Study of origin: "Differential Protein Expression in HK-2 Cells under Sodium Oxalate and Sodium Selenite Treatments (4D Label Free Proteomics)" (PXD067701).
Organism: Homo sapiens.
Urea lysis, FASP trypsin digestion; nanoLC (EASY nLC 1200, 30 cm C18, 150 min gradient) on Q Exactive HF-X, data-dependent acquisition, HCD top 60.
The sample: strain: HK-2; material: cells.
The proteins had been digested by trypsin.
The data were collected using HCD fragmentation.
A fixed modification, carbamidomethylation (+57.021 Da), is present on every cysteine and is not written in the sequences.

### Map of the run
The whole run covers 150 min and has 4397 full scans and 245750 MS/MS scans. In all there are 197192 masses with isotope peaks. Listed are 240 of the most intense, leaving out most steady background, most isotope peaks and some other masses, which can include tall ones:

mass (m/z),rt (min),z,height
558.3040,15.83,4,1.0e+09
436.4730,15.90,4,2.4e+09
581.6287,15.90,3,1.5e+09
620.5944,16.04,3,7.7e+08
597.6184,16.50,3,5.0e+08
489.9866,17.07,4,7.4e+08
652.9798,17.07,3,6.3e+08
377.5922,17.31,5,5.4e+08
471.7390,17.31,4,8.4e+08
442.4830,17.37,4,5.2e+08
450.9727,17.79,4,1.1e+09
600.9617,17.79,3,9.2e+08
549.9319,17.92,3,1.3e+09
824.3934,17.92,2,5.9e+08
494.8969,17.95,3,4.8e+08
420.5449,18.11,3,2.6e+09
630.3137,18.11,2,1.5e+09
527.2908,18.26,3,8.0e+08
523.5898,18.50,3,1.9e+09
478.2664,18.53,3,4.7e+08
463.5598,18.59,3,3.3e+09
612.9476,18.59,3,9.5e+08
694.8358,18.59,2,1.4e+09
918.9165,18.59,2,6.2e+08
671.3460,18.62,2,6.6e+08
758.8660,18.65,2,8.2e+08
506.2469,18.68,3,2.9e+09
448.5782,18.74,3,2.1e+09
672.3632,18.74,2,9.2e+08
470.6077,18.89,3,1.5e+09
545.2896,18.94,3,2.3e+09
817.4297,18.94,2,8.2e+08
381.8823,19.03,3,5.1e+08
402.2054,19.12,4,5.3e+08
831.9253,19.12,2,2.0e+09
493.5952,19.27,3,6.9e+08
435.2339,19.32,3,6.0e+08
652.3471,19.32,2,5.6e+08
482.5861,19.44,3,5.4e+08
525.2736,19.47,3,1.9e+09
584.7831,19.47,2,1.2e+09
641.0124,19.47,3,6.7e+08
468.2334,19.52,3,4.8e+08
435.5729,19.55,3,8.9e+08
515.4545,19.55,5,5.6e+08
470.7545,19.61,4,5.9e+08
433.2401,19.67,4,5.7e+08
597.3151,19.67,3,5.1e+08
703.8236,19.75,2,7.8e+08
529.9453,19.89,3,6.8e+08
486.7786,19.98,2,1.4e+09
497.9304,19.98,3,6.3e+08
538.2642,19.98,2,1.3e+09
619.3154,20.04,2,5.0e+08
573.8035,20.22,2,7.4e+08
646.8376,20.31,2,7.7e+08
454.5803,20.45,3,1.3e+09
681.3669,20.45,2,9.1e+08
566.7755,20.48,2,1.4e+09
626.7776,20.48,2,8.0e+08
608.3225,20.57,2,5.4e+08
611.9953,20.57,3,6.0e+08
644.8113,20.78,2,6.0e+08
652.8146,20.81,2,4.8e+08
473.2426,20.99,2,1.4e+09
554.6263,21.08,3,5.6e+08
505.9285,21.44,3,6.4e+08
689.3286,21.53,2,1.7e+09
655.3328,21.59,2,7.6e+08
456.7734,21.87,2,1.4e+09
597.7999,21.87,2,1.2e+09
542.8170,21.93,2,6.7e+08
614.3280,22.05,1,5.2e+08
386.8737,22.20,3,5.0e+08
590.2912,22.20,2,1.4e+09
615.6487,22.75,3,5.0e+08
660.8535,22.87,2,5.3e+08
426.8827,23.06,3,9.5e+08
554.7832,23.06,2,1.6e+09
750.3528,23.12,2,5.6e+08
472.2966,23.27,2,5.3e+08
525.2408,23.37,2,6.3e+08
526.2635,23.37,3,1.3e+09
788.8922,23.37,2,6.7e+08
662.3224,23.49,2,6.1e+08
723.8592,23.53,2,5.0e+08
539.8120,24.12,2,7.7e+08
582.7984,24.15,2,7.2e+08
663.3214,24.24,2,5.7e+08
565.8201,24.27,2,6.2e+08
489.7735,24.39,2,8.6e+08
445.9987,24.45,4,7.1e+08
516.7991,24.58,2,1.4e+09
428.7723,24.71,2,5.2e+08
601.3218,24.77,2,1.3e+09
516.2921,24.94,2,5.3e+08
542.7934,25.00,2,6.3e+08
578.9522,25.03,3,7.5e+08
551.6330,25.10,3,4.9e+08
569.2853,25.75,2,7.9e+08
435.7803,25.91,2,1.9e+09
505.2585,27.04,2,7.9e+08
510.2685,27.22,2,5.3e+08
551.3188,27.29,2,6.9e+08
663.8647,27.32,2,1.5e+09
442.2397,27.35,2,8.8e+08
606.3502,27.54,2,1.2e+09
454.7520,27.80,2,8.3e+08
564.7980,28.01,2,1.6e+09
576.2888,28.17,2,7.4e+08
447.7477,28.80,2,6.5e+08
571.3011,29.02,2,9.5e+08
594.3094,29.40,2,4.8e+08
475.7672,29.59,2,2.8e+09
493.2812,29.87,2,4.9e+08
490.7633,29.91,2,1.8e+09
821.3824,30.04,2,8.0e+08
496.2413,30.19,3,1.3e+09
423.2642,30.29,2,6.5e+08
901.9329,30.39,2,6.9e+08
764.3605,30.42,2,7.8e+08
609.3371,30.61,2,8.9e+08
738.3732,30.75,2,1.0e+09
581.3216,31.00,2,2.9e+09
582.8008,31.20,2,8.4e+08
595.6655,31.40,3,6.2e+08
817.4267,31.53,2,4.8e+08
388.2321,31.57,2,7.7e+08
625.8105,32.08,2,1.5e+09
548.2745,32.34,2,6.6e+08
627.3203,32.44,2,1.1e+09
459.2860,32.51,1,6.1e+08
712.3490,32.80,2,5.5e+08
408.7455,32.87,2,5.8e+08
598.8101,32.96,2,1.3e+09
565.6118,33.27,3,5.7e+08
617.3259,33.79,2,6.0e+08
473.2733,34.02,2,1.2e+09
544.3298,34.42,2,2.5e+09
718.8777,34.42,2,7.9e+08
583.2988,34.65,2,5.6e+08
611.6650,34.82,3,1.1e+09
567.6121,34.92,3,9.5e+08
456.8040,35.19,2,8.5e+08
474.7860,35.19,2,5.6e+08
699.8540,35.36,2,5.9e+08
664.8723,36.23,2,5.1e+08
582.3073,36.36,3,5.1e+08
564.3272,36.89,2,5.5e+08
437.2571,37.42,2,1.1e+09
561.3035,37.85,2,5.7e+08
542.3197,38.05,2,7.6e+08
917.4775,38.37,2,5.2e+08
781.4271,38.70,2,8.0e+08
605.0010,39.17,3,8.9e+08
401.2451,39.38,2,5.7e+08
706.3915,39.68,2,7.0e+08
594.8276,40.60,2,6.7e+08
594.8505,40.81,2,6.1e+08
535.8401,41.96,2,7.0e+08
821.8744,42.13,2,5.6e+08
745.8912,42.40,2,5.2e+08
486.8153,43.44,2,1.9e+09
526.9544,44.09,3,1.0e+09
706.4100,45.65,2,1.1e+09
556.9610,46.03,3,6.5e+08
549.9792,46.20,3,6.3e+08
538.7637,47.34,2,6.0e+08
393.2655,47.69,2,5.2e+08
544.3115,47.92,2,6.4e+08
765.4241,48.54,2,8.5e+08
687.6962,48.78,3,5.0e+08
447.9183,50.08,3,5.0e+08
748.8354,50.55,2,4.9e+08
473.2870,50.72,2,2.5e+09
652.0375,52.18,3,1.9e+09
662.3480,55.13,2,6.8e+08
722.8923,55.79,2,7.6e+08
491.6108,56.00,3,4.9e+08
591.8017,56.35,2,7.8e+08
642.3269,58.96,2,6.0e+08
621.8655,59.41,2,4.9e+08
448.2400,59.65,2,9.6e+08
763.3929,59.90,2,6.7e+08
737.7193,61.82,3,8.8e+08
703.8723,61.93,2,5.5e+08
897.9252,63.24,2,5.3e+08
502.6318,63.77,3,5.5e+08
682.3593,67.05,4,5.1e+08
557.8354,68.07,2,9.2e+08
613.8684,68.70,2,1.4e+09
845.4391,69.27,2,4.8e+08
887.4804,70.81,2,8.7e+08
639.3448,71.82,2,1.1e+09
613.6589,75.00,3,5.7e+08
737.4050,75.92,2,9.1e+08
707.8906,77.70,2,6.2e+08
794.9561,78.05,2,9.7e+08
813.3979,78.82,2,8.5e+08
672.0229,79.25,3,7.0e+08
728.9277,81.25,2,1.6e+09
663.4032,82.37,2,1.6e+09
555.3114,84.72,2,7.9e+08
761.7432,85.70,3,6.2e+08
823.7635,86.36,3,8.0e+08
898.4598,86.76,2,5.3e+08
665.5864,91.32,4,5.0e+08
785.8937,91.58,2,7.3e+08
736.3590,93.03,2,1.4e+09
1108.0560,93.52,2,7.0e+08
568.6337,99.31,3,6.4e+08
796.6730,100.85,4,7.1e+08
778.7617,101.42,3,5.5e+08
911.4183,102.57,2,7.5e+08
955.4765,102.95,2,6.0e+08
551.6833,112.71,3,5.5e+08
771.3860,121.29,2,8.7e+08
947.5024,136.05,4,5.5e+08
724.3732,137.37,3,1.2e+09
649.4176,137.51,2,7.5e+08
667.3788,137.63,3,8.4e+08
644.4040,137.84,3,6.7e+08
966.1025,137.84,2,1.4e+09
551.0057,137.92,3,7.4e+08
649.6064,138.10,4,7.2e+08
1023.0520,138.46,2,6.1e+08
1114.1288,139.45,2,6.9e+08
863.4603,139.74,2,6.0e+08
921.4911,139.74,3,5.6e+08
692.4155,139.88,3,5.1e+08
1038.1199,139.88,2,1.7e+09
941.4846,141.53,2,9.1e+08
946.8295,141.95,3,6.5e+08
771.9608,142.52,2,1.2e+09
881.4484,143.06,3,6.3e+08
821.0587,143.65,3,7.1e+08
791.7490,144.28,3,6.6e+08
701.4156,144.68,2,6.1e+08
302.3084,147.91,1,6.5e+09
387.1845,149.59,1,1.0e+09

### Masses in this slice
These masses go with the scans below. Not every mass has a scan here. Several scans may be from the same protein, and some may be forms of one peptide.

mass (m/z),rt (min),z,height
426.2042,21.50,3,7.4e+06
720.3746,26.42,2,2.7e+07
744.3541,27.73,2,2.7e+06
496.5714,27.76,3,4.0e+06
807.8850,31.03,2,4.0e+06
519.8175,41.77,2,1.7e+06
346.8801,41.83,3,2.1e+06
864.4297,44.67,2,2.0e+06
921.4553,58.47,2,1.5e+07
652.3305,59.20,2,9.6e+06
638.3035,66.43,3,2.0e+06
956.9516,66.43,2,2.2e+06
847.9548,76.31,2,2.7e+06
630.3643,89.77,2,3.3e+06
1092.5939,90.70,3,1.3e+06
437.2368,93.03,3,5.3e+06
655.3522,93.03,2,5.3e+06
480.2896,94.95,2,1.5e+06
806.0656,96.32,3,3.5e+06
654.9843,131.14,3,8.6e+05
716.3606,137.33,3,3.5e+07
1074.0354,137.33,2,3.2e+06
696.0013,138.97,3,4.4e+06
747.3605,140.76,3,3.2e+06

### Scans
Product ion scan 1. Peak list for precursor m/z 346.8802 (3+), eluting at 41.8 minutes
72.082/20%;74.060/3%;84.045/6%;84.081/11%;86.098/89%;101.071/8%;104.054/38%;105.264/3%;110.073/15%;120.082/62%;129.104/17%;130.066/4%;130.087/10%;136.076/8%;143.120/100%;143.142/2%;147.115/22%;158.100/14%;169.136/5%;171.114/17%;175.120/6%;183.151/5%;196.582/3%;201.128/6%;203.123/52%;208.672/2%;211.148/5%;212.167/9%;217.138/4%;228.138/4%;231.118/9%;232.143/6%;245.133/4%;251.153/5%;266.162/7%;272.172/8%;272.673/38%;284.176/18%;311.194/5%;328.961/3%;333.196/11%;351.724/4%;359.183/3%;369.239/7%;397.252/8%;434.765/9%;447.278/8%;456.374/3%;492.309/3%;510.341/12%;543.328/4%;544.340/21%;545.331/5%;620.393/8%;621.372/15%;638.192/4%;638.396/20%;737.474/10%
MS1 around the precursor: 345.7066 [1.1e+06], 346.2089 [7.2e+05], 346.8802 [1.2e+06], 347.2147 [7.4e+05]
Candidates, best first: {"GLMVQLLHK": "firm"}
Fragment ions: [(147.115, "y1"), (74.060, "y1^2+"), (284.176, "y2"), (397.252, "y3"), (510.341, "y4"), (638.396, "y5"), (737.474, "y6"), (369.239, "y6^2+"), (434.765, "y7^2+"), (171.114, "b2"), (129.104, "y1-H2O"), (130.087, "y1-NH3"), (266.162, "y2-H2O"), (621.372, "y5-NH3"), (311.194, "y5-NH3^2+"), (143.120, "a2"), (203.123, "int(MV-CO)"), (217.138, "int(LM-CO)"), (228.138, "int(VQ)"), (231.118, "int(MV)"), (245.133, "int(LM)"), (251.153, "int(LH)"), (72.082, "imm. V"), (84.045, "imm. Q-NH3"), (84.081, "imm. K-NH3"), (86.098, "imm. L/I"), (101.071, "imm. Q"), (104.054, "imm. M"), (110.073, "imm. H")]

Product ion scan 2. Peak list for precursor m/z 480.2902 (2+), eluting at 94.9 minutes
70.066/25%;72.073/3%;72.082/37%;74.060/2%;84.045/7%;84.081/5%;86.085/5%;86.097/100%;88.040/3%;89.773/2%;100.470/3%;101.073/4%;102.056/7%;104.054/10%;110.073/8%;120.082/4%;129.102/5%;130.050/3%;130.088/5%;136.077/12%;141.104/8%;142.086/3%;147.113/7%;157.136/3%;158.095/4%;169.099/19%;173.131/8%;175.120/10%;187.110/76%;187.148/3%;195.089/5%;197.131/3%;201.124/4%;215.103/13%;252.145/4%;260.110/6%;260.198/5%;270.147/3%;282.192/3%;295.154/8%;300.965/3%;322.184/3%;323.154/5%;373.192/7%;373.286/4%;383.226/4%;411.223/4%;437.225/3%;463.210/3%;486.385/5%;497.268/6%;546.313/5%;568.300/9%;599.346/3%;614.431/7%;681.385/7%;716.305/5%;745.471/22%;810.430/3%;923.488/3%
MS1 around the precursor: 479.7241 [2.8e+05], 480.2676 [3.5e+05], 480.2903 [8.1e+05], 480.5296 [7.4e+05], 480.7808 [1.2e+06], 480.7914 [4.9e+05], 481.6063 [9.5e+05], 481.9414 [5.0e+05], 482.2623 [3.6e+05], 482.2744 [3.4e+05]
Candidates, best first: {"DVMQLLLK": "tentative"}
Fragment ions: [(147.113, "y1"), (260.198, "y2"), (373.286, "y3"), (614.431, "y5"), (745.471, "y6"), (215.103, "b2"), (129.102, "y1-H2O"), (130.088, "y1-NH3"), (88.040, "a1"), (187.110, "a2"), (260.110, "int(MQ)"), (373.192, "int(MQL)"), (72.082, "imm. V"), (84.045, "imm. Q-NH3"), (84.081, "imm. K-NH3"), (86.097, "imm. L/I"), (101.073, "imm. Q"), (104.054, "imm. M")]

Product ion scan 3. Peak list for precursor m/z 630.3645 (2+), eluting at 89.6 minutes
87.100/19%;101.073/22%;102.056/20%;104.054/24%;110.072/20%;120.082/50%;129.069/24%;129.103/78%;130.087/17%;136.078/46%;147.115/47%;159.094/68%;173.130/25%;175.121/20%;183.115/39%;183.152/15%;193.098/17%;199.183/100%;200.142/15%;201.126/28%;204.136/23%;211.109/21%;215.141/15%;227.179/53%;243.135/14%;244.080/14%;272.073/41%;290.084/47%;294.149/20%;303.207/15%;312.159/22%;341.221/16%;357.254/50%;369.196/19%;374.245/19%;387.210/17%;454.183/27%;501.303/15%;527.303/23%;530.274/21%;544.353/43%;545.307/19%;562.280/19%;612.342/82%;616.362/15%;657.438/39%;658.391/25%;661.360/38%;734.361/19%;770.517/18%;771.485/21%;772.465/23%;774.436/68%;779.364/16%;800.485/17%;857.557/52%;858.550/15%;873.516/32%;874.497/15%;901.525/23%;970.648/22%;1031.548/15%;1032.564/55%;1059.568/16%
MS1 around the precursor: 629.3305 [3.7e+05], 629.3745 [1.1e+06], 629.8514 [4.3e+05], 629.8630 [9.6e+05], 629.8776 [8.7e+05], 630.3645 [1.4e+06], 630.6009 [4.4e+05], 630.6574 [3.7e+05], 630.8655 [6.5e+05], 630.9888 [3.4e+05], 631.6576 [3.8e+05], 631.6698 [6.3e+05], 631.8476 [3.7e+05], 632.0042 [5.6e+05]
Candidates, best first: {"ECISLIGLAVGK": "firm"}
Fragment ions: [(147.115, "y1"), (204.136, "y2"), (303.207, "y3"), (374.245, "y4"), (544.353, "y6"), (657.438, "y7"), (770.517, "y8"), (857.557, "y9"), (970.648, "y10"), (290.084, "b2"), (129.103, "y1-H2O"), (130.087, "y1-NH3"), (272.073, "b2-H2O"), (102.056, "a1"), (341.221, "int(GLAV)")]

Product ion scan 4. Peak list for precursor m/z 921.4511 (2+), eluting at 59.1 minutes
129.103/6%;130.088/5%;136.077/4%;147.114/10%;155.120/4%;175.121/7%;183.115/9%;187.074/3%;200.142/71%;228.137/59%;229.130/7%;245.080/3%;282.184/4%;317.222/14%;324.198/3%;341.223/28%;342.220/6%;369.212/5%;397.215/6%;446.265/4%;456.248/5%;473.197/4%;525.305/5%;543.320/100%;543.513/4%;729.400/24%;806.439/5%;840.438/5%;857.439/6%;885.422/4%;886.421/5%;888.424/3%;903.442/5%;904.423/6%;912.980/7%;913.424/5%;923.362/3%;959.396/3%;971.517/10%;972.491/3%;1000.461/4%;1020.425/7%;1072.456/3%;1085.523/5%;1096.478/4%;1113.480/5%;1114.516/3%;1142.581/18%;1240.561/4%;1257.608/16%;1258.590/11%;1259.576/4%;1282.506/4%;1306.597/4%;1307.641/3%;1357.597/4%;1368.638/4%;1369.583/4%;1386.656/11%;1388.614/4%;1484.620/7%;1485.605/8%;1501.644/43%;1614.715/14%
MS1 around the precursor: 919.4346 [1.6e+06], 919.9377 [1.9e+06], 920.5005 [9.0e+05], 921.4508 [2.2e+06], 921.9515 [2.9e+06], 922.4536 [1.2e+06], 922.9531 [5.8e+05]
Candidates, best first: {"NLIDEDGNNQWPEGLK": "firm"}
Fragment ions: [(147.114, "y1"), (317.222, "y3"), (446.265, "y4"), (543.320, "y5"), (729.400, "y6"), (857.439, "y7"), (971.517, "y8"), (1085.523, "y9"), (1142.581, "y10"), (1257.608, "y11"), (1386.656, "y12"), (1501.644, "y13"), (1614.715, "y14"), (228.137, "b2"), (341.223, "b3"), (456.248, "b4"), (1113.480, "b10"), (129.103, "y1-H2O"), (130.088, "y1-NH3"), (525.305, "y5-H2O"), (840.438, "y7-NH3"), (1240.561, "y11-NH3"), (1368.638, "y12-H2O"), (1369.583, "y12-NH3"), (1484.620, "y13-NH3"), (324.198, "b3-NH3"), (1096.478, "b10-NH3"), (200.142, "a2"), (187.074, "int(EG)"), (245.080, "int(DE)"), (397.215, "int(PEGL)")]

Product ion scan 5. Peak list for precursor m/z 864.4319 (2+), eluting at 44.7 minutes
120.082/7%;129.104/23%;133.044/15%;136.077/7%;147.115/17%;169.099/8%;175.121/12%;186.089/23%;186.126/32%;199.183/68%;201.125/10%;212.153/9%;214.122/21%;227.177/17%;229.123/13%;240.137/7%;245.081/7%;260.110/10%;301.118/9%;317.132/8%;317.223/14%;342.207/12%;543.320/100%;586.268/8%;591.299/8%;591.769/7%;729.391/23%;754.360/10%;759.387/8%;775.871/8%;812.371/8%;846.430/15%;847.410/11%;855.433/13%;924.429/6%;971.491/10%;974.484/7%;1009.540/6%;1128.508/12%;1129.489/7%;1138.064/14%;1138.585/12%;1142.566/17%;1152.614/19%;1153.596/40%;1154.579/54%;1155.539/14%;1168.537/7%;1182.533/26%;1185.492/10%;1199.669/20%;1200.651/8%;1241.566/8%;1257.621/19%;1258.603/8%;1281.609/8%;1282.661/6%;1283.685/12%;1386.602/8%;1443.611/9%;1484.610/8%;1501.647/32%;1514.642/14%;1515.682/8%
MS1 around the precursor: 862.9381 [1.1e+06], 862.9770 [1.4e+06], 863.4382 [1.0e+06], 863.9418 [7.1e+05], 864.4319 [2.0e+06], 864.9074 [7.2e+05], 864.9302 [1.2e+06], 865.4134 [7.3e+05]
Compared with scan 4, this peptide measures about 114.04 Da lighter. The peaks in common include that scan's y1, y3, y5, y6, y10 and y13. Moved by the same mass: scan 4's b4 to 342.207 (b3 here), y9 to 971.491 (y8 here).
Candidates, best first: {"LIDEDGNNQWPEGLK": "firm"}
Fragment ions: [(147.115, "y1"), (317.223, "y3"), (543.320, "y5"), (729.391, "y6"), (971.491, "y8"), (1142.566, "y10"), (1386.602, "y12"), (1501.647, "y13"), (227.177, "b2"), (342.207, "b3"), (586.268, "b5"), (129.104, "y1-H2O"), (1484.610, "y13-NH3"), (199.183, "a2")]

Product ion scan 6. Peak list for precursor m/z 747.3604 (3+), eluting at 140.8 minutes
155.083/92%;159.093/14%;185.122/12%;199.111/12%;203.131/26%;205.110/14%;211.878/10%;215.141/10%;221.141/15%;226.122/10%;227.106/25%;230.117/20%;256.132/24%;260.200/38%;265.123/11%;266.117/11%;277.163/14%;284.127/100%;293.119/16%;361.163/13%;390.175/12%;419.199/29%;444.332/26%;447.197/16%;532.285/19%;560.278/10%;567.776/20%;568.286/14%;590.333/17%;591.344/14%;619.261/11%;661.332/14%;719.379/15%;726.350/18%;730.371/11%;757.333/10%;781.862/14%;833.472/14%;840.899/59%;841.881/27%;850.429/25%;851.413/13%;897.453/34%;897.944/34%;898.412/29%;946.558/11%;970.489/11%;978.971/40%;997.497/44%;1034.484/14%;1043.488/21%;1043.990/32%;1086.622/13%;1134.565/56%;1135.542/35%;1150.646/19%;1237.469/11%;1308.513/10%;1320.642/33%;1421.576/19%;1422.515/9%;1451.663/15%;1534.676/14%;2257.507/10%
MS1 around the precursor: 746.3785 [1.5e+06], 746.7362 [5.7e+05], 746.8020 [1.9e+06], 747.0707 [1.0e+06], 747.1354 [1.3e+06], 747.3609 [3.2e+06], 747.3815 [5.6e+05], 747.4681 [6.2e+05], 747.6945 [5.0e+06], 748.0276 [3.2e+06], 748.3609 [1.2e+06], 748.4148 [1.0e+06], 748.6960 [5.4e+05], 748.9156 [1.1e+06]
Candidates, best first: {"GPEYLTQMWHFMCDALIK": "firm"}
Fragment ions: [(260.200, "y2"), (444.332, "y4"), (719.379, "y6"), (850.429, "y7"), (997.497, "y8"), (1134.565, "y9"), (567.776, "y9^2+"), (1320.642, "y10"), (1451.663, "y11"), (726.350, "y11^2+"), (840.899, "y13^2+"), (897.453, "y14^2+"), (978.971, "y15^2+"), (1043.488, "y16^2+"), (155.083, "b2"), (284.127, "b3"), (447.197, "b4"), (560.278, "b5"), (661.332, "b6"), (781.862, "y12-NH3^2+"), (1034.484, "y16-H2O^2+"), (266.117, "b3-H2O"), (256.132, "a3"), (419.199, "a4"), (532.285, "a5"), (199.111, "int(PE-CO)"), (215.141, "int(LT)"), (227.106, "int(PE)"), (230.117, "int(TQ)"), (265.123, "int(EY-CO)"), (293.119, "int(EY)"), (159.093, "imm. W"), (1043.990, "y16^2+ isotope")]

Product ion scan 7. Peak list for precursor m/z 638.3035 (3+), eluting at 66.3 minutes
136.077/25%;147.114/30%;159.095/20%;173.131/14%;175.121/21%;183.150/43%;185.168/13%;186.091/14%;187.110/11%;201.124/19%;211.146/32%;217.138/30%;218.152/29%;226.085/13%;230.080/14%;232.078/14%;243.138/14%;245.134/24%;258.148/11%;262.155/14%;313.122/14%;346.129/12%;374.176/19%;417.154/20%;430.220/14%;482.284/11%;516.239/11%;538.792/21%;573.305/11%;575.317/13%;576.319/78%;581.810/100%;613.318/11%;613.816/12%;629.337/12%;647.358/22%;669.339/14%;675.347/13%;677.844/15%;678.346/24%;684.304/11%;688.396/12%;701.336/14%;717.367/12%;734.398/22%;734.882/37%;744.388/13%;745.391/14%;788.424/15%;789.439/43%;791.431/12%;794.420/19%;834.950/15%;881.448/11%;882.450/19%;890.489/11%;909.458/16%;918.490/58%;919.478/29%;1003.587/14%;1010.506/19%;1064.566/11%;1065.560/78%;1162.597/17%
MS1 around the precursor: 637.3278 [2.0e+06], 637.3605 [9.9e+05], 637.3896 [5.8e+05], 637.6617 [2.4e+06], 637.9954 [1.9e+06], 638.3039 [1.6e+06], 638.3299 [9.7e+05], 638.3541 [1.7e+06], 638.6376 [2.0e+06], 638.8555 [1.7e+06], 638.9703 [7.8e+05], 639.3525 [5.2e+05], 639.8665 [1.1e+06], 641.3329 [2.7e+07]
Candidates, best first: {"ACNAVGQMATDFAPGFQK": "good"}
Fragment ions: [(147.114, "y1"), (576.319, "y5"), (647.358, "y6"), (794.420, "y7"), (909.458, "y8"), (1010.506, "y9"), (232.078, "b2"), (417.154, "b4"), (258.148, "y2-NH3")]

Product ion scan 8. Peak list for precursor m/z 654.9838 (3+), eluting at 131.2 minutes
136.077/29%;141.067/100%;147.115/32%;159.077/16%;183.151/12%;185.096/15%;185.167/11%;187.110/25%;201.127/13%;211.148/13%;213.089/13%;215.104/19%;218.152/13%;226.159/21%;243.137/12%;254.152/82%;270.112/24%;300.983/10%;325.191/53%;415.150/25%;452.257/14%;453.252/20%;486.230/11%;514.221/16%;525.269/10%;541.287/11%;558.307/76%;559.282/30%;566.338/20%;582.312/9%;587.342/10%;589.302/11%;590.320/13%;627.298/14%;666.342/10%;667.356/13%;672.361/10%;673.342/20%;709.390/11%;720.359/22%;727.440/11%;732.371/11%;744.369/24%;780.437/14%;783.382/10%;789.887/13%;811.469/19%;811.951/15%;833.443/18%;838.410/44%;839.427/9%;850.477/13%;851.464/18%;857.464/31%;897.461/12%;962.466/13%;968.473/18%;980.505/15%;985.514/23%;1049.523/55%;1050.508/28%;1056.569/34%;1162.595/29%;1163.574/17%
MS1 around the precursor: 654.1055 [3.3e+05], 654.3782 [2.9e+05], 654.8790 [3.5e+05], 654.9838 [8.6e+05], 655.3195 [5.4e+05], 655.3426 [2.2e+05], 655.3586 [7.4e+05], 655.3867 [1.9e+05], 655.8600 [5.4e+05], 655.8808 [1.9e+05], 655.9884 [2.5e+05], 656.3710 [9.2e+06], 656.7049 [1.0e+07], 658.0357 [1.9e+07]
Candidates, best first: {"GTEPDSDVLSEIMHSFAK": "firm"}
Fragment ions: [(147.115, "y1"), (218.152, "y2"), (452.257, "y4"), (720.359, "y6"), (833.443, "y7"), (1049.523, "y9"), (525.269, "y9^2+"), (1162.595, "y10"), (732.371, "y13^2+"), (789.887, "y14^2+"), (838.410, "y15^2+"), (159.077, "b2"), (201.127, "y2-NH3"), (141.067, "b2-H2O"), (270.112, "b3-H2O"), (415.150, "int(PDSD)"), (514.221, "int(PDSDV)")]

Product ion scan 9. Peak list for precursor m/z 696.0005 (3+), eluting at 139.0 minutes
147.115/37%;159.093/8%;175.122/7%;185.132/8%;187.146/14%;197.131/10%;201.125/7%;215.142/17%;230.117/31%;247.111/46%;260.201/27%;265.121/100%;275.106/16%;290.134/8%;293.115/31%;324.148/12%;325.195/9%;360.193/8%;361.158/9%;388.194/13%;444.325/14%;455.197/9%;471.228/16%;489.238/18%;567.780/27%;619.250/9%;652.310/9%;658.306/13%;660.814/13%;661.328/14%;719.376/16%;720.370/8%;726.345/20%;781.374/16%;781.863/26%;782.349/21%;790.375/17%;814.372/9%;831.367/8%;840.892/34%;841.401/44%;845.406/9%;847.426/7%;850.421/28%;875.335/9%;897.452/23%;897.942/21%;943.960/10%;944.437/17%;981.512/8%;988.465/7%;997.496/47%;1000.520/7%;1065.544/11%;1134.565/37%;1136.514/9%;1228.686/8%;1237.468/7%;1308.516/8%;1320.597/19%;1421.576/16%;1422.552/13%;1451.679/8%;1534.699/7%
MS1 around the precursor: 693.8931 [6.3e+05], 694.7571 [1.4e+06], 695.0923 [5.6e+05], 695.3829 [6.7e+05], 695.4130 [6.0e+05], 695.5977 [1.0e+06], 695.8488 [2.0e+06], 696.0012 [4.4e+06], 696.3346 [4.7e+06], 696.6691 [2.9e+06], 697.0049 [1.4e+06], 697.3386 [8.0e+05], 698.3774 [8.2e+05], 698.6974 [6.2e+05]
Against scan 6, the neutral mass is about 154.08 Da lighter. Shared peaks include that scan's y7, y8, y9, y9^2+, y11, y11^2+, y13^2+ and y14^2+. Shifted by that mass: scan 6's b4 to 293.115 (b2 here).
Candidates, best first: {"EYLTQMWHFMCDALIK": "firm"}
Fragment ions: [(147.115, "y1"), (260.201, "y2"), (187.146, "y3^2+"), (444.325, "y4"), (719.376, "y6"), (360.193, "y6^2+"), (850.421, "y7"), (997.496, "y8"), (1134.565, "y9"), (567.780, "y9^2+"), (1320.597, "y10"), (660.814, "y10^2+"), (1451.679, "y11"), (726.345, "y11^2+"), (790.375, "y12^2+"), (840.892, "y13^2+"), (897.452, "y14^2+"), (293.115, "b2"), (652.310, "y10-NH3^2+"), (781.374, "y12-H2O^2+"), (781.863, "y12-NH3^2+"), (275.106, "b2-H2O"), (388.194, "b3-H2O"), (489.238, "b4-H2O"), (265.121, "a2"), (185.132, "int(AL)"), (197.131, "int(LT-H2O)"), (215.142, "int(LT)"), (230.117, "int(TQ)"), (324.148, "int(WH)"), (361.158, "int(TQM)"), (159.093, "imm. W"), (841.401, "y13^2+ isotope")]

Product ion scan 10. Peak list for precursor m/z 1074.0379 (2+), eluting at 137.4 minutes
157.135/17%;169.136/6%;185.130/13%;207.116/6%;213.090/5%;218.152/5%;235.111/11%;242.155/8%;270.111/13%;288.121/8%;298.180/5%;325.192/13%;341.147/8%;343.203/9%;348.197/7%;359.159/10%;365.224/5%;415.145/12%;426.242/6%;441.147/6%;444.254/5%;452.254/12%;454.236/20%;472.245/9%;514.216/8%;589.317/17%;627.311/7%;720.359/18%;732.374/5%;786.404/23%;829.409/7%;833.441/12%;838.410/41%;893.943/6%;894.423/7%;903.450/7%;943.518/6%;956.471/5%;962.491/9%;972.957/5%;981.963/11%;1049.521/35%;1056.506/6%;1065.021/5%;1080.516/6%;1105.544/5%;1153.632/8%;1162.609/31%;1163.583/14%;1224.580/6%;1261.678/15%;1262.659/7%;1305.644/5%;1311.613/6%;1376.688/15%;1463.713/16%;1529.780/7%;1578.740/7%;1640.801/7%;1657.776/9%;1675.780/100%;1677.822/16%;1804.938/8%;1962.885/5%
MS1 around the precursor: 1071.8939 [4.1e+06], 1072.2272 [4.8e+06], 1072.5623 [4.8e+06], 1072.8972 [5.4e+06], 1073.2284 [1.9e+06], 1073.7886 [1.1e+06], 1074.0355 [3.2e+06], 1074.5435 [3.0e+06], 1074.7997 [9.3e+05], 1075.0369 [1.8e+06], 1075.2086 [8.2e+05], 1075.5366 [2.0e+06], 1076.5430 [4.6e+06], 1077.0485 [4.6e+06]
Against scan 8, the neutral mass is about 184.13 Da heavier. Recurring here: that scan's y2, y4, y6, y7, y9, y10, y13^2+ and y15^2+. Shifted by that mass: scan 8's b2 to 343.203 (b4 here).
Candidates, best first: {"AIGTEPDSDVLSEIMHSFAK": "firm"}
Fragment ions: [(218.152, "y2"), (365.224, "y3"), (452.254, "y4"), (589.317, "y5"), (720.359, "y6"), (833.441, "y7"), (962.491, "y8"), (1049.521, "y9"), (1162.609, "y10"), (1261.678, "y11"), (1376.688, "y12"), (1463.713, "y13"), (732.374, "y13^2+"), (1578.740, "y14"), (1675.780, "y15"), (838.410, "y15^2+"), (1962.885, "y18"), (981.963, "y18^2+"), (185.130, "b2"), (242.155, "b3"), (343.203, "b4"), (472.245, "b5"), (348.197, "y3-NH3"), (1657.776, "y15-H2O"), (829.409, "y15-H2O^2+"), (893.943, "y16-H2O^2+"), (894.423, "y16-NH3^2+"), (972.957, "y18-H2O^2+"), (325.192, "b4-H2O"), (454.236, "b5-H2O"), (1080.516, "b11-H2O"), (1677.822, "b16-H2O"), (956.471, "b18-H2O^2+"), (157.135, "a2"), (1065.021, "precursor-H2O^2+"), (207.116, "int(SF-CO)"), (213.090, "int(PD)"), (235.111, "int(SF)"), (270.111, "int(GTE-H2O)"), (288.121, "int(GTE)"), (514.216, "int(PDSDV)")]

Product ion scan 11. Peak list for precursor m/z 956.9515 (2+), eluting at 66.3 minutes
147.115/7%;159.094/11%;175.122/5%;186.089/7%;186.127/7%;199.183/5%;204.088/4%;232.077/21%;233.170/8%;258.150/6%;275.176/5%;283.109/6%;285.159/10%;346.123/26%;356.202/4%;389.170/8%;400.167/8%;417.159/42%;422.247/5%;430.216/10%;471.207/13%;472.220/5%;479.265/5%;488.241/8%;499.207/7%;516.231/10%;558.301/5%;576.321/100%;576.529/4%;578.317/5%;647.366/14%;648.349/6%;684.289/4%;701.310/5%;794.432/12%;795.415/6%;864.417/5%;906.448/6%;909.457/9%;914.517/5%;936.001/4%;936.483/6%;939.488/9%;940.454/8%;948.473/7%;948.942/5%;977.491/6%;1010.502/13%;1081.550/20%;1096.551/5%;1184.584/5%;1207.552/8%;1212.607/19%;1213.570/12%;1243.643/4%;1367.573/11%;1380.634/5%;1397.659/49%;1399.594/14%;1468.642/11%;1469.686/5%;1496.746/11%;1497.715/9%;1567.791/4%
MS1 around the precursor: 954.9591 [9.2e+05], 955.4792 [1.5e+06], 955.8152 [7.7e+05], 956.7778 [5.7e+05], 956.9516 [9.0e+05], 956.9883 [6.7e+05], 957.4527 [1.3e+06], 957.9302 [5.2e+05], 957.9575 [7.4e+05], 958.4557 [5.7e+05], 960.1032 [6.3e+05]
The same neutral mass as scan 7, in a different charge state and at about the same time. Recurring here: that scan's b2, b4, y1, y5, y6, y7, y8 and y9.
Candidates, best first: {"ACNAVGQMATDFAPGFQK": "firm"}
Fragment ions: [(147.115, "y1"), (275.176, "y2"), (422.247, "y3"), (479.265, "y4"), (576.321, "y5"), (647.366, "y6"), (794.432, "y7"), (909.457, "y8"), (1010.502, "y9"), (1081.550, "y10"), (1212.607, "y11"), (1397.659, "y13"), (1496.746, "y14"), (1567.791, "y15"), (232.077, "b2"), (346.123, "b3"), (417.159, "b4"), (516.231, "b5"), (701.310, "b7"), (258.150, "y2-NH3"), (1380.634, "y13-NH3"), (499.207, "b5-NH3"), (684.289, "b7-NH3"), (186.089, "int(NA)"), (285.159, "int(NAV)"), (430.216, "int(PGFQ)")]

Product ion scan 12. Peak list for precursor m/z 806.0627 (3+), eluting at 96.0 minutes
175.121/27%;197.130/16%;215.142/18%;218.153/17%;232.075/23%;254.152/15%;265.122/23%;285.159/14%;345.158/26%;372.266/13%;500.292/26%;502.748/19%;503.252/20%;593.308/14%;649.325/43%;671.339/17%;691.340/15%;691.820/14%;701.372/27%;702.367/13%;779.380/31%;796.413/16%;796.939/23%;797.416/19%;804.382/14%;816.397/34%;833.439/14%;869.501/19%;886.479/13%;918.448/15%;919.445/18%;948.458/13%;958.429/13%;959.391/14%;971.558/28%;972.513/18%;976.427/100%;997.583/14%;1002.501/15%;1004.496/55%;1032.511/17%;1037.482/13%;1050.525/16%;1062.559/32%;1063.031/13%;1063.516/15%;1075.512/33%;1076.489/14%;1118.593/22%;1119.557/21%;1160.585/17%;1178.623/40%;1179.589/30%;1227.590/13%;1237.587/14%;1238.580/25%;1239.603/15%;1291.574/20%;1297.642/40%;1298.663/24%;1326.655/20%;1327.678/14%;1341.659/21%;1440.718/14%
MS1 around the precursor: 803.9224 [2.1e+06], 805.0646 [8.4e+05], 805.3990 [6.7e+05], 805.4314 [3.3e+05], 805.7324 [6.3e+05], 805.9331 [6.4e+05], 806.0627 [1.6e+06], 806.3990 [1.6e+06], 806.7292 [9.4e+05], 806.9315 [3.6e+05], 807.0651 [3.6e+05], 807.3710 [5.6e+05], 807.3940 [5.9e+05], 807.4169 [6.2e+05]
Candidates, best first: {"EYFLRPMLQYVCDNSPEVR": "good"}
Fragment ions: [(175.121, "y1"), (500.292, "y4"), (701.372, "y6"), (816.397, "y7"), (976.427, "y8"), (1075.512, "y9"), (1238.580, "y10"), (1050.525, "b8"), (1178.623, "b9"), (1341.659, "b10"), (671.339, "b10^2+"), (1440.718, "b11"), (285.159, "y5-H2O^2+"), (958.429, "y8-H2O"), (959.391, "y8-NH3"), (919.445, "b7-H2O"), (1160.585, "b9-H2O"), (265.122, "a2")]

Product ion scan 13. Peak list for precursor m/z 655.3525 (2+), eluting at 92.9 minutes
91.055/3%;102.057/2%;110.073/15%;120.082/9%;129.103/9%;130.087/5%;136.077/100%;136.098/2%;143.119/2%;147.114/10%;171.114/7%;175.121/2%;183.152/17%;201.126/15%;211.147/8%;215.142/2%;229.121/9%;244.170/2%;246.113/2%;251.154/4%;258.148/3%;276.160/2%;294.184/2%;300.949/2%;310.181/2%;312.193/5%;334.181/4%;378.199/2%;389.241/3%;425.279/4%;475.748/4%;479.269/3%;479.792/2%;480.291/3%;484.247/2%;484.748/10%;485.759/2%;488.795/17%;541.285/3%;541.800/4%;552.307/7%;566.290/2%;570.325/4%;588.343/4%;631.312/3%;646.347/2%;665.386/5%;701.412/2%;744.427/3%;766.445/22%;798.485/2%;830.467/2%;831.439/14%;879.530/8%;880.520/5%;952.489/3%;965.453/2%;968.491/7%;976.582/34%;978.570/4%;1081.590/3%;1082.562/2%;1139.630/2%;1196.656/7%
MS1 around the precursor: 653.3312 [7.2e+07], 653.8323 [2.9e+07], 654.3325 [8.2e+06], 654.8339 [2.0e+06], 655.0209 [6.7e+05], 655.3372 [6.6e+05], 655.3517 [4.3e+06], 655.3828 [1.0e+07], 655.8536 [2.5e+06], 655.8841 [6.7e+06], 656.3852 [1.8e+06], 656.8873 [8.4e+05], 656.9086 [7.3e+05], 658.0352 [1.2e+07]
Candidates, best first: {"DILHSIFSSYK": "firm"}
Fragment ions: [(147.114, "y1"), (310.181, "y2"), (484.247, "y4"), (631.312, "y5"), (831.439, "y7"), (968.491, "y8"), (484.748, "y8^2+"), (1081.590, "y9"), (541.285, "y9^2+"), (229.121, "b2"), (479.269, "b4"), (566.290, "b5"), (129.103, "y1-H2O"), (130.087, "y1-NH3"), (475.748, "y8-H2O^2+"), (201.126, "a2"), (646.347, "precursor-H2O^2+"), (251.154, "int(LH)"), (110.073, "imm. H"), (120.082, "imm. F"), (136.077, "imm. Y")]

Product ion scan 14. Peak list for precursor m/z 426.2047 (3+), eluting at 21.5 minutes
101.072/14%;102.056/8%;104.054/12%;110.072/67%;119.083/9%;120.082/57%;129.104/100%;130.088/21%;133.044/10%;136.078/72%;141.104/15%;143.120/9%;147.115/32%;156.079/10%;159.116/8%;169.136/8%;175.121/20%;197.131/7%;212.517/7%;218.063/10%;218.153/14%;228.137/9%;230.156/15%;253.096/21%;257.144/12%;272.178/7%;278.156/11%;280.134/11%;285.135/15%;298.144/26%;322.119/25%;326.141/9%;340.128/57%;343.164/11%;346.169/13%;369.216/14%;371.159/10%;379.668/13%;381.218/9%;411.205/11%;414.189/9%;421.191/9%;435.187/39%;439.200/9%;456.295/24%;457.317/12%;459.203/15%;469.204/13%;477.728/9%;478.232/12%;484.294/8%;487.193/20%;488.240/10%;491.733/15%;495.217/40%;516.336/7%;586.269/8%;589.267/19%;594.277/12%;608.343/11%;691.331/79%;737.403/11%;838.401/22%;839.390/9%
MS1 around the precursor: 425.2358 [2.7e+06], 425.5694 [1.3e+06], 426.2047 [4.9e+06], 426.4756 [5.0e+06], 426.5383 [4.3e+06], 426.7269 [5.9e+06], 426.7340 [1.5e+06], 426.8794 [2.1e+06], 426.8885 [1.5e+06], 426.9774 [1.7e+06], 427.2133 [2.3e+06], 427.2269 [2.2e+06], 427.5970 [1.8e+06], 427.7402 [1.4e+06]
Candidates, best first: {"VSDHFPVGCMK": "firm"}
Fragment ions: [(147.115, "y1"), (278.156, "y2"), (495.217, "y4"), (594.277, "y5"), (691.331, "y6"), (346.169, "y6^2+"), (838.401, "y7"), (488.240, "y8^2+"), (589.267, "y10^2+"), (439.200, "b4"), (586.269, "b5"), (129.104, "y1-H2O"), (130.088, "y1-NH3"), (421.191, "b4-H2O"), (411.205, "b8-H2O^2+"), (159.116, "a2"), (322.119, "int(SDH-H2O)"), (340.128, "int(SDH)"), (104.054, "imm. M"), (110.072, "imm. H"), (120.082, "imm. F"), (133.044, "imm. C(cam)")]

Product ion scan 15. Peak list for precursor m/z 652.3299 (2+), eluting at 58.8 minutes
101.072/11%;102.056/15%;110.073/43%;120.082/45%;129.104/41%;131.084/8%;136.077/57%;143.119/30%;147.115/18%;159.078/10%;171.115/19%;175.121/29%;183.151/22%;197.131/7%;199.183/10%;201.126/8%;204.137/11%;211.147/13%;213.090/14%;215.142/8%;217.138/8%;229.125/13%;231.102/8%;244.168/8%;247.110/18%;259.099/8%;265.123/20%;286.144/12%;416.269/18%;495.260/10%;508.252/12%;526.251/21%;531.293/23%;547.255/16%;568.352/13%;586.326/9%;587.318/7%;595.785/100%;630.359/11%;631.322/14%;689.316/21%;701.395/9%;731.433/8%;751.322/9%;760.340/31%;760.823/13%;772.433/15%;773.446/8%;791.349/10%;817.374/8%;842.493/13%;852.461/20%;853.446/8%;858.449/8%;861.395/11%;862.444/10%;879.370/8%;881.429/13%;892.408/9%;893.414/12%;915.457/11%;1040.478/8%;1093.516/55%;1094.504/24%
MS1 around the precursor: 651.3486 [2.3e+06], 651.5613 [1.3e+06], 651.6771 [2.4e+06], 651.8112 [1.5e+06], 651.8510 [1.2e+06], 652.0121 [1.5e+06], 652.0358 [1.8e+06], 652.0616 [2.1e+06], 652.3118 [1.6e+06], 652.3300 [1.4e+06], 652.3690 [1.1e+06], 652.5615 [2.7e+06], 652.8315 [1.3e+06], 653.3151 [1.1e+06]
Candidates, best first: {"IPPDGEFELMR": "tentative"}
Fragment ions: [(175.121, "y1"), (881.429, "y7"), (1093.516, "y9"), (547.255, "y9^2+"), (595.785, "y10^2+"), (211.147, "b2"), (183.151, "a2"), (102.056, "imm. E"), (120.082, "imm. F")]

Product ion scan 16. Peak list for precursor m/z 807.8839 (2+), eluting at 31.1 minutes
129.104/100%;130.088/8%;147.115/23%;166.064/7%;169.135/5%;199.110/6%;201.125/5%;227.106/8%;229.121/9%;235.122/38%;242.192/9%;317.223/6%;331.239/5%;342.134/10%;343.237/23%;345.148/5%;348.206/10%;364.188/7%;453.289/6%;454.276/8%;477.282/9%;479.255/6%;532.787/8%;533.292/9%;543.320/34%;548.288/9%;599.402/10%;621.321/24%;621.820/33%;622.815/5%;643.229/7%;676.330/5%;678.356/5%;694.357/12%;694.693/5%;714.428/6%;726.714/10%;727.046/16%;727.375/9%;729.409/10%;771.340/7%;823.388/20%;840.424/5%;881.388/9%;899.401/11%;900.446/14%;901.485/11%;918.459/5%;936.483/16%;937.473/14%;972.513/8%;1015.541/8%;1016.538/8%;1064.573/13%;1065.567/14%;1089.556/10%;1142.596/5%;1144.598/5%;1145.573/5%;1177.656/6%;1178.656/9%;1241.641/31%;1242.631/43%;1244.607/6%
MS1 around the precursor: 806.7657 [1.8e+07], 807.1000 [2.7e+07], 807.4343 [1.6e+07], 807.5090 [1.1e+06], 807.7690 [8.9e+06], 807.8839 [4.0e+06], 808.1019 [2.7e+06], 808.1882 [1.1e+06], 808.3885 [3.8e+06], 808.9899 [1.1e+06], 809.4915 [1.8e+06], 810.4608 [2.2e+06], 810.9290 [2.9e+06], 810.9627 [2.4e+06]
Relative to scan 5, the neutral mass is about 113.10 Da lighter. The peaks in common include scan 5's y1, y3 and y5.
Candidates, best first: {"IDEDGNNQWPEGLK": "tentative"}
Fragment ions: [(147.115, "y1"), (317.223, "y3"), (543.320, "y5"), (229.121, "b2"), (129.104, "y1-H2O"), (130.088, "y1-NH3"), (840.424, "y7-NH3"), (201.125, "a2")]

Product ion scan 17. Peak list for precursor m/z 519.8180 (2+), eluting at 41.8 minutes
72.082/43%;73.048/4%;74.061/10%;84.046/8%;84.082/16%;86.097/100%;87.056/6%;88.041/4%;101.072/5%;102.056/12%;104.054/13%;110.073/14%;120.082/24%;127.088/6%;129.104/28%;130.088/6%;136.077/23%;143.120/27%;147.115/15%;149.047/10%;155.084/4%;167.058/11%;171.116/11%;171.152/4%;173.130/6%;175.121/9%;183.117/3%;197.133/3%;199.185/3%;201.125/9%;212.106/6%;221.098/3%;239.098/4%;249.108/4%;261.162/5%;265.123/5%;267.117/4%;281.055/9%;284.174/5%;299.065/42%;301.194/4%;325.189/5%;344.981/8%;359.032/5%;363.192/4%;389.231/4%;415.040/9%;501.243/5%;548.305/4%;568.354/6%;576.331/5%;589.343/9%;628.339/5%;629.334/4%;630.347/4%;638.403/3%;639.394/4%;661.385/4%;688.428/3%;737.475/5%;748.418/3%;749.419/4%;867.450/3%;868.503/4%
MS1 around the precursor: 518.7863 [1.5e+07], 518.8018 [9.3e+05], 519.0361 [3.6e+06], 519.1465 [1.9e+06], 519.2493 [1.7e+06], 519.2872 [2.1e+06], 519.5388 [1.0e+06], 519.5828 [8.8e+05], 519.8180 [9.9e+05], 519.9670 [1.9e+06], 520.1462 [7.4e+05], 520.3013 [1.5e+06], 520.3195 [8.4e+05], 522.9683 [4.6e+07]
Same neutral mass as scan 1, at another charge and at about the same time. The peaks in common include that scan's b2, y1, y2, y5 and y6.
Candidates, best first: {"GLMVQLLHK": "fair"}
Fragment ions: [(147.115, "y1"), (284.174, "y2"), (638.403, "y5"), (737.475, "y6"), (868.503, "y7"), (171.116, "b2"), (129.104, "y1-H2O"), (130.088, "y1-NH3"), (143.120, "a2"), (72.082, "imm. V"), (84.046, "imm. Q-NH3"), (84.082, "imm. K-NH3"), (86.097, "imm. L/I"), (101.072, "imm. Q"), (104.054, "imm. M"), (110.073, "imm. H")]

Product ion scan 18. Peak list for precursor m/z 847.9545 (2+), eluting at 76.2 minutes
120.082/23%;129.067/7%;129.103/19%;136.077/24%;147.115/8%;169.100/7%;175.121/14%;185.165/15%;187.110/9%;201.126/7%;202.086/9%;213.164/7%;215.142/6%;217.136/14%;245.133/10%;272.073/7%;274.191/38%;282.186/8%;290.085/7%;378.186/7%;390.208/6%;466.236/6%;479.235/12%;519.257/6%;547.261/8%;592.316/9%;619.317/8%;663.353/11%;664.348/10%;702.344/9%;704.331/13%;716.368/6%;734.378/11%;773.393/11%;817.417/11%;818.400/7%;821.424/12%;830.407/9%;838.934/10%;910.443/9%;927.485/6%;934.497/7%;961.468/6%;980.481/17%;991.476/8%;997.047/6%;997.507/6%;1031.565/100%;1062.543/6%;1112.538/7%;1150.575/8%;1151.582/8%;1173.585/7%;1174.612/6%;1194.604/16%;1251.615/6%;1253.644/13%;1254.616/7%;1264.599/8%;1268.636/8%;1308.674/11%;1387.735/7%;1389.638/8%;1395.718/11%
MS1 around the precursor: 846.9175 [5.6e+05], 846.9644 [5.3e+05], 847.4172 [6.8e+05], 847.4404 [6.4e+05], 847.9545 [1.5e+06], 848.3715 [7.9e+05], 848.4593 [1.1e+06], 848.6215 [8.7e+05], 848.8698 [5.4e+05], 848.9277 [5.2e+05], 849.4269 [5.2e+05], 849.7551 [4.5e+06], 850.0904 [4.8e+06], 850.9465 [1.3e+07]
Candidates, best first: {"VSISNYPLSAALTCAK": "firm"}
Fragment ions: [(147.115, "y1"), (378.186, "y3"), (479.235, "y4"), (592.316, "y5"), (663.353, "y6"), (734.378, "y7"), (821.424, "y8"), (934.497, "y9"), (1031.565, "y10"), (1194.604, "y11"), (1308.674, "y12"), (1395.718, "y13"), (187.110, "b2"), (664.348, "b6"), (129.103, "y1-H2O"), (201.126, "y2-NH3"), (716.368, "y7-H2O"), (169.100, "b2-H2O"), (282.186, "b3-H2O"), (838.934, "precursor-H2O^2+"), (136.077, "imm. Y")]

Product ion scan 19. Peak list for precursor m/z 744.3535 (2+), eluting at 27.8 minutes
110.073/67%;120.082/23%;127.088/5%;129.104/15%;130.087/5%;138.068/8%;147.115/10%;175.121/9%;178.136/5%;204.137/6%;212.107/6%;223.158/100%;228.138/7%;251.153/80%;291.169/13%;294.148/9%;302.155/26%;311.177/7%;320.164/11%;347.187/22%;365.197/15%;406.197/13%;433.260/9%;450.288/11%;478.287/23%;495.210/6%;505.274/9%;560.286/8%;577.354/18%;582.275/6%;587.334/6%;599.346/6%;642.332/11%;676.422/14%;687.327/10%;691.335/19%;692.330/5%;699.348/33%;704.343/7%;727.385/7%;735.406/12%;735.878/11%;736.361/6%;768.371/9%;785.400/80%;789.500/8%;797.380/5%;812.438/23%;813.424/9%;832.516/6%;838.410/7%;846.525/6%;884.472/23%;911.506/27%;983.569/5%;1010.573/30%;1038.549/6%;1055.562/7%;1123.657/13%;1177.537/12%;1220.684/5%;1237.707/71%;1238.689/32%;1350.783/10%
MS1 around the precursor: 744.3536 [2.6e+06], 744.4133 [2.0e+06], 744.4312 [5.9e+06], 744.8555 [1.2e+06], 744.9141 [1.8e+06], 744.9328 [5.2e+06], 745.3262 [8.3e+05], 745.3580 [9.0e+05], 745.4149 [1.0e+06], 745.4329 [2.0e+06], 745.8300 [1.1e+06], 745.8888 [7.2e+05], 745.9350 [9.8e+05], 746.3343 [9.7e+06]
Relative to scan 14, this peptide measures about 211.10 Da heavier. Shared peaks include scan 14's y1, y4, y6 and y7. Moved by the same mass: scan 14's b5 to 797.380 (b7 here).
Candidates, best first: {"NPVSDHFPVGCMK": "firm"}
Fragment ions: [(147.115, "y1"), (495.210, "y4"), (691.335, "y6"), (838.410, "y7"), (1177.537, "y10"), (687.327, "y12^2+"), (212.107, "b2"), (311.177, "b3"), (797.380, "b7"), (129.104, "y1-H2O"), (130.087, "y1-NH3"), (294.148, "b3-NH3"), (110.073, "imm. H"), (120.082, "imm. F")]

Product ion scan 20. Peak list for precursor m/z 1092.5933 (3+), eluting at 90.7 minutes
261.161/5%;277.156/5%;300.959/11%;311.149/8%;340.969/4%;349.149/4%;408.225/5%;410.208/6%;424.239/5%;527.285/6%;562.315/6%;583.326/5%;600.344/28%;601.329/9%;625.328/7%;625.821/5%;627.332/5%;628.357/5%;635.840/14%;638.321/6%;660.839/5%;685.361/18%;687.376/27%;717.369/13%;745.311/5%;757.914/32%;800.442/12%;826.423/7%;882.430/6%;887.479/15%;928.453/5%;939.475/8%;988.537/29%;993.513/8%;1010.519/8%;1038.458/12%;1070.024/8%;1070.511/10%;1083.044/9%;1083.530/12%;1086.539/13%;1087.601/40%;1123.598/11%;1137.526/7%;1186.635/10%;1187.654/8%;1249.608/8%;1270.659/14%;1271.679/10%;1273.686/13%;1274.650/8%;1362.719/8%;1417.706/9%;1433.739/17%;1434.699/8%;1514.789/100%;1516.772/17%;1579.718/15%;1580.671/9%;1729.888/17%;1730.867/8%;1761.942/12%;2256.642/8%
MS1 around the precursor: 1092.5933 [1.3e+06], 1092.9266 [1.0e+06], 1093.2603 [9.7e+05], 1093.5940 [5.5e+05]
Candidates, best first: {"IAPTKNEQQLFYISQPGSSVVTSLSPGEAVK": "good"}
Fragment ions: [(600.344, "y6"), (687.376, "y7"), (800.442, "y8"), (887.479, "y9"), (988.537, "y10"), (1087.601, "y11"), (1273.686, "y13"), (1514.789, "y16"), (757.914, "y16^2+"), (1729.888, "y18"), (1010.519, "b9"), (1123.598, "b10"), (562.315, "b10^2+"), (1270.659, "b11"), (635.840, "b11^2+"), (1433.739, "b12"), (717.369, "b12^2+"), (1761.942, "b15"), (628.357, "y13-H2O^2+"), (993.513, "b9-NH3"), (627.332, "b11-NH3^2+"), (1086.539, "b20-NH3^2+")]

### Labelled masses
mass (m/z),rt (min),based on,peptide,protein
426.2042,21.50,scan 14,VSDHFPVGCMK,EMG1
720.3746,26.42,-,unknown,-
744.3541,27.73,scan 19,NPVSDHFPVGCMK,EMG1
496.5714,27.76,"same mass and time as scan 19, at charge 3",NPVSDHFPVGCMK,EMG1
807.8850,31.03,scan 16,IDEDGNNQWPEGLK (uncertain),"IPO5, if the peptide is right"
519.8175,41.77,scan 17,GLMVQLLHK (uncertain),"EMG1, if the peptide is right"
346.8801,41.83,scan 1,GLMVQLLHK,EMG1
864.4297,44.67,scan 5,LIDEDGNNQWPEGLK,IPO5
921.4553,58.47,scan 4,NLIDEDGNNQWPEGLK,IPO5
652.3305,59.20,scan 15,IPPDGEFELMR (uncertain),"AP2M1, if the peptide is right"
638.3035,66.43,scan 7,ACNAVGQMATDFAPGFQK,IPO5
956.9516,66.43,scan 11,ACNAVGQMATDFAPGFQK,IPO5
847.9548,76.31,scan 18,VSISNYPLSAALTCAK,EMG1
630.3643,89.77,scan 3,ECISLIGLAVGK,IPO5
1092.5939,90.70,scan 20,IAPTKNEQQLFYISQPGSSVVTSLSPGEAVK,MRE11
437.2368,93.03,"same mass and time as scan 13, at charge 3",DILHSIFSSYK,IPO5
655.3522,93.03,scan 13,DILHSIFSSYK,IPO5
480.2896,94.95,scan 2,DVMQLLLK (uncertain),"IPO5, if the peptide is right"
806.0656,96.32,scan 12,EYFLRPMLQYVCDNSPEVR,IPO5
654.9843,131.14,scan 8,GTEPDSDVLSEIMHSFAK,IPO5
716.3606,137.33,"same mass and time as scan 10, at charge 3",AIGTEPDSDVLSEIMHSFAK,IPO5
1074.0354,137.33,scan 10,AIGTEPDSDVLSEIMHSFAK,IPO5
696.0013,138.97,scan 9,EYLTQMWHFMCDALIK,IPO5
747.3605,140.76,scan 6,GPEYLTQMWHFMCDALIK,IPO5

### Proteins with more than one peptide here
- Scans 1, 14, 18 and 19: 4 peptides of Ribosomal RNA small subunit methyltransferase NEP1 (EMG1, Q92979). These scans cover residues 135-143, 161-173 and 217-232 of its 244 residues. Scan 17 may belong here too.
- Scans 3, 4, 5, 6, 7, 8, 9, 10, 11, 12 and 13: 10 peptides of Importin-5 (IPO5, O00410). These scans cover residues 119-134, 419-436, 559-570, 738-775, 844-854 and 904-922 of its 1097 residues. Scans 2 and 16 may belong here too.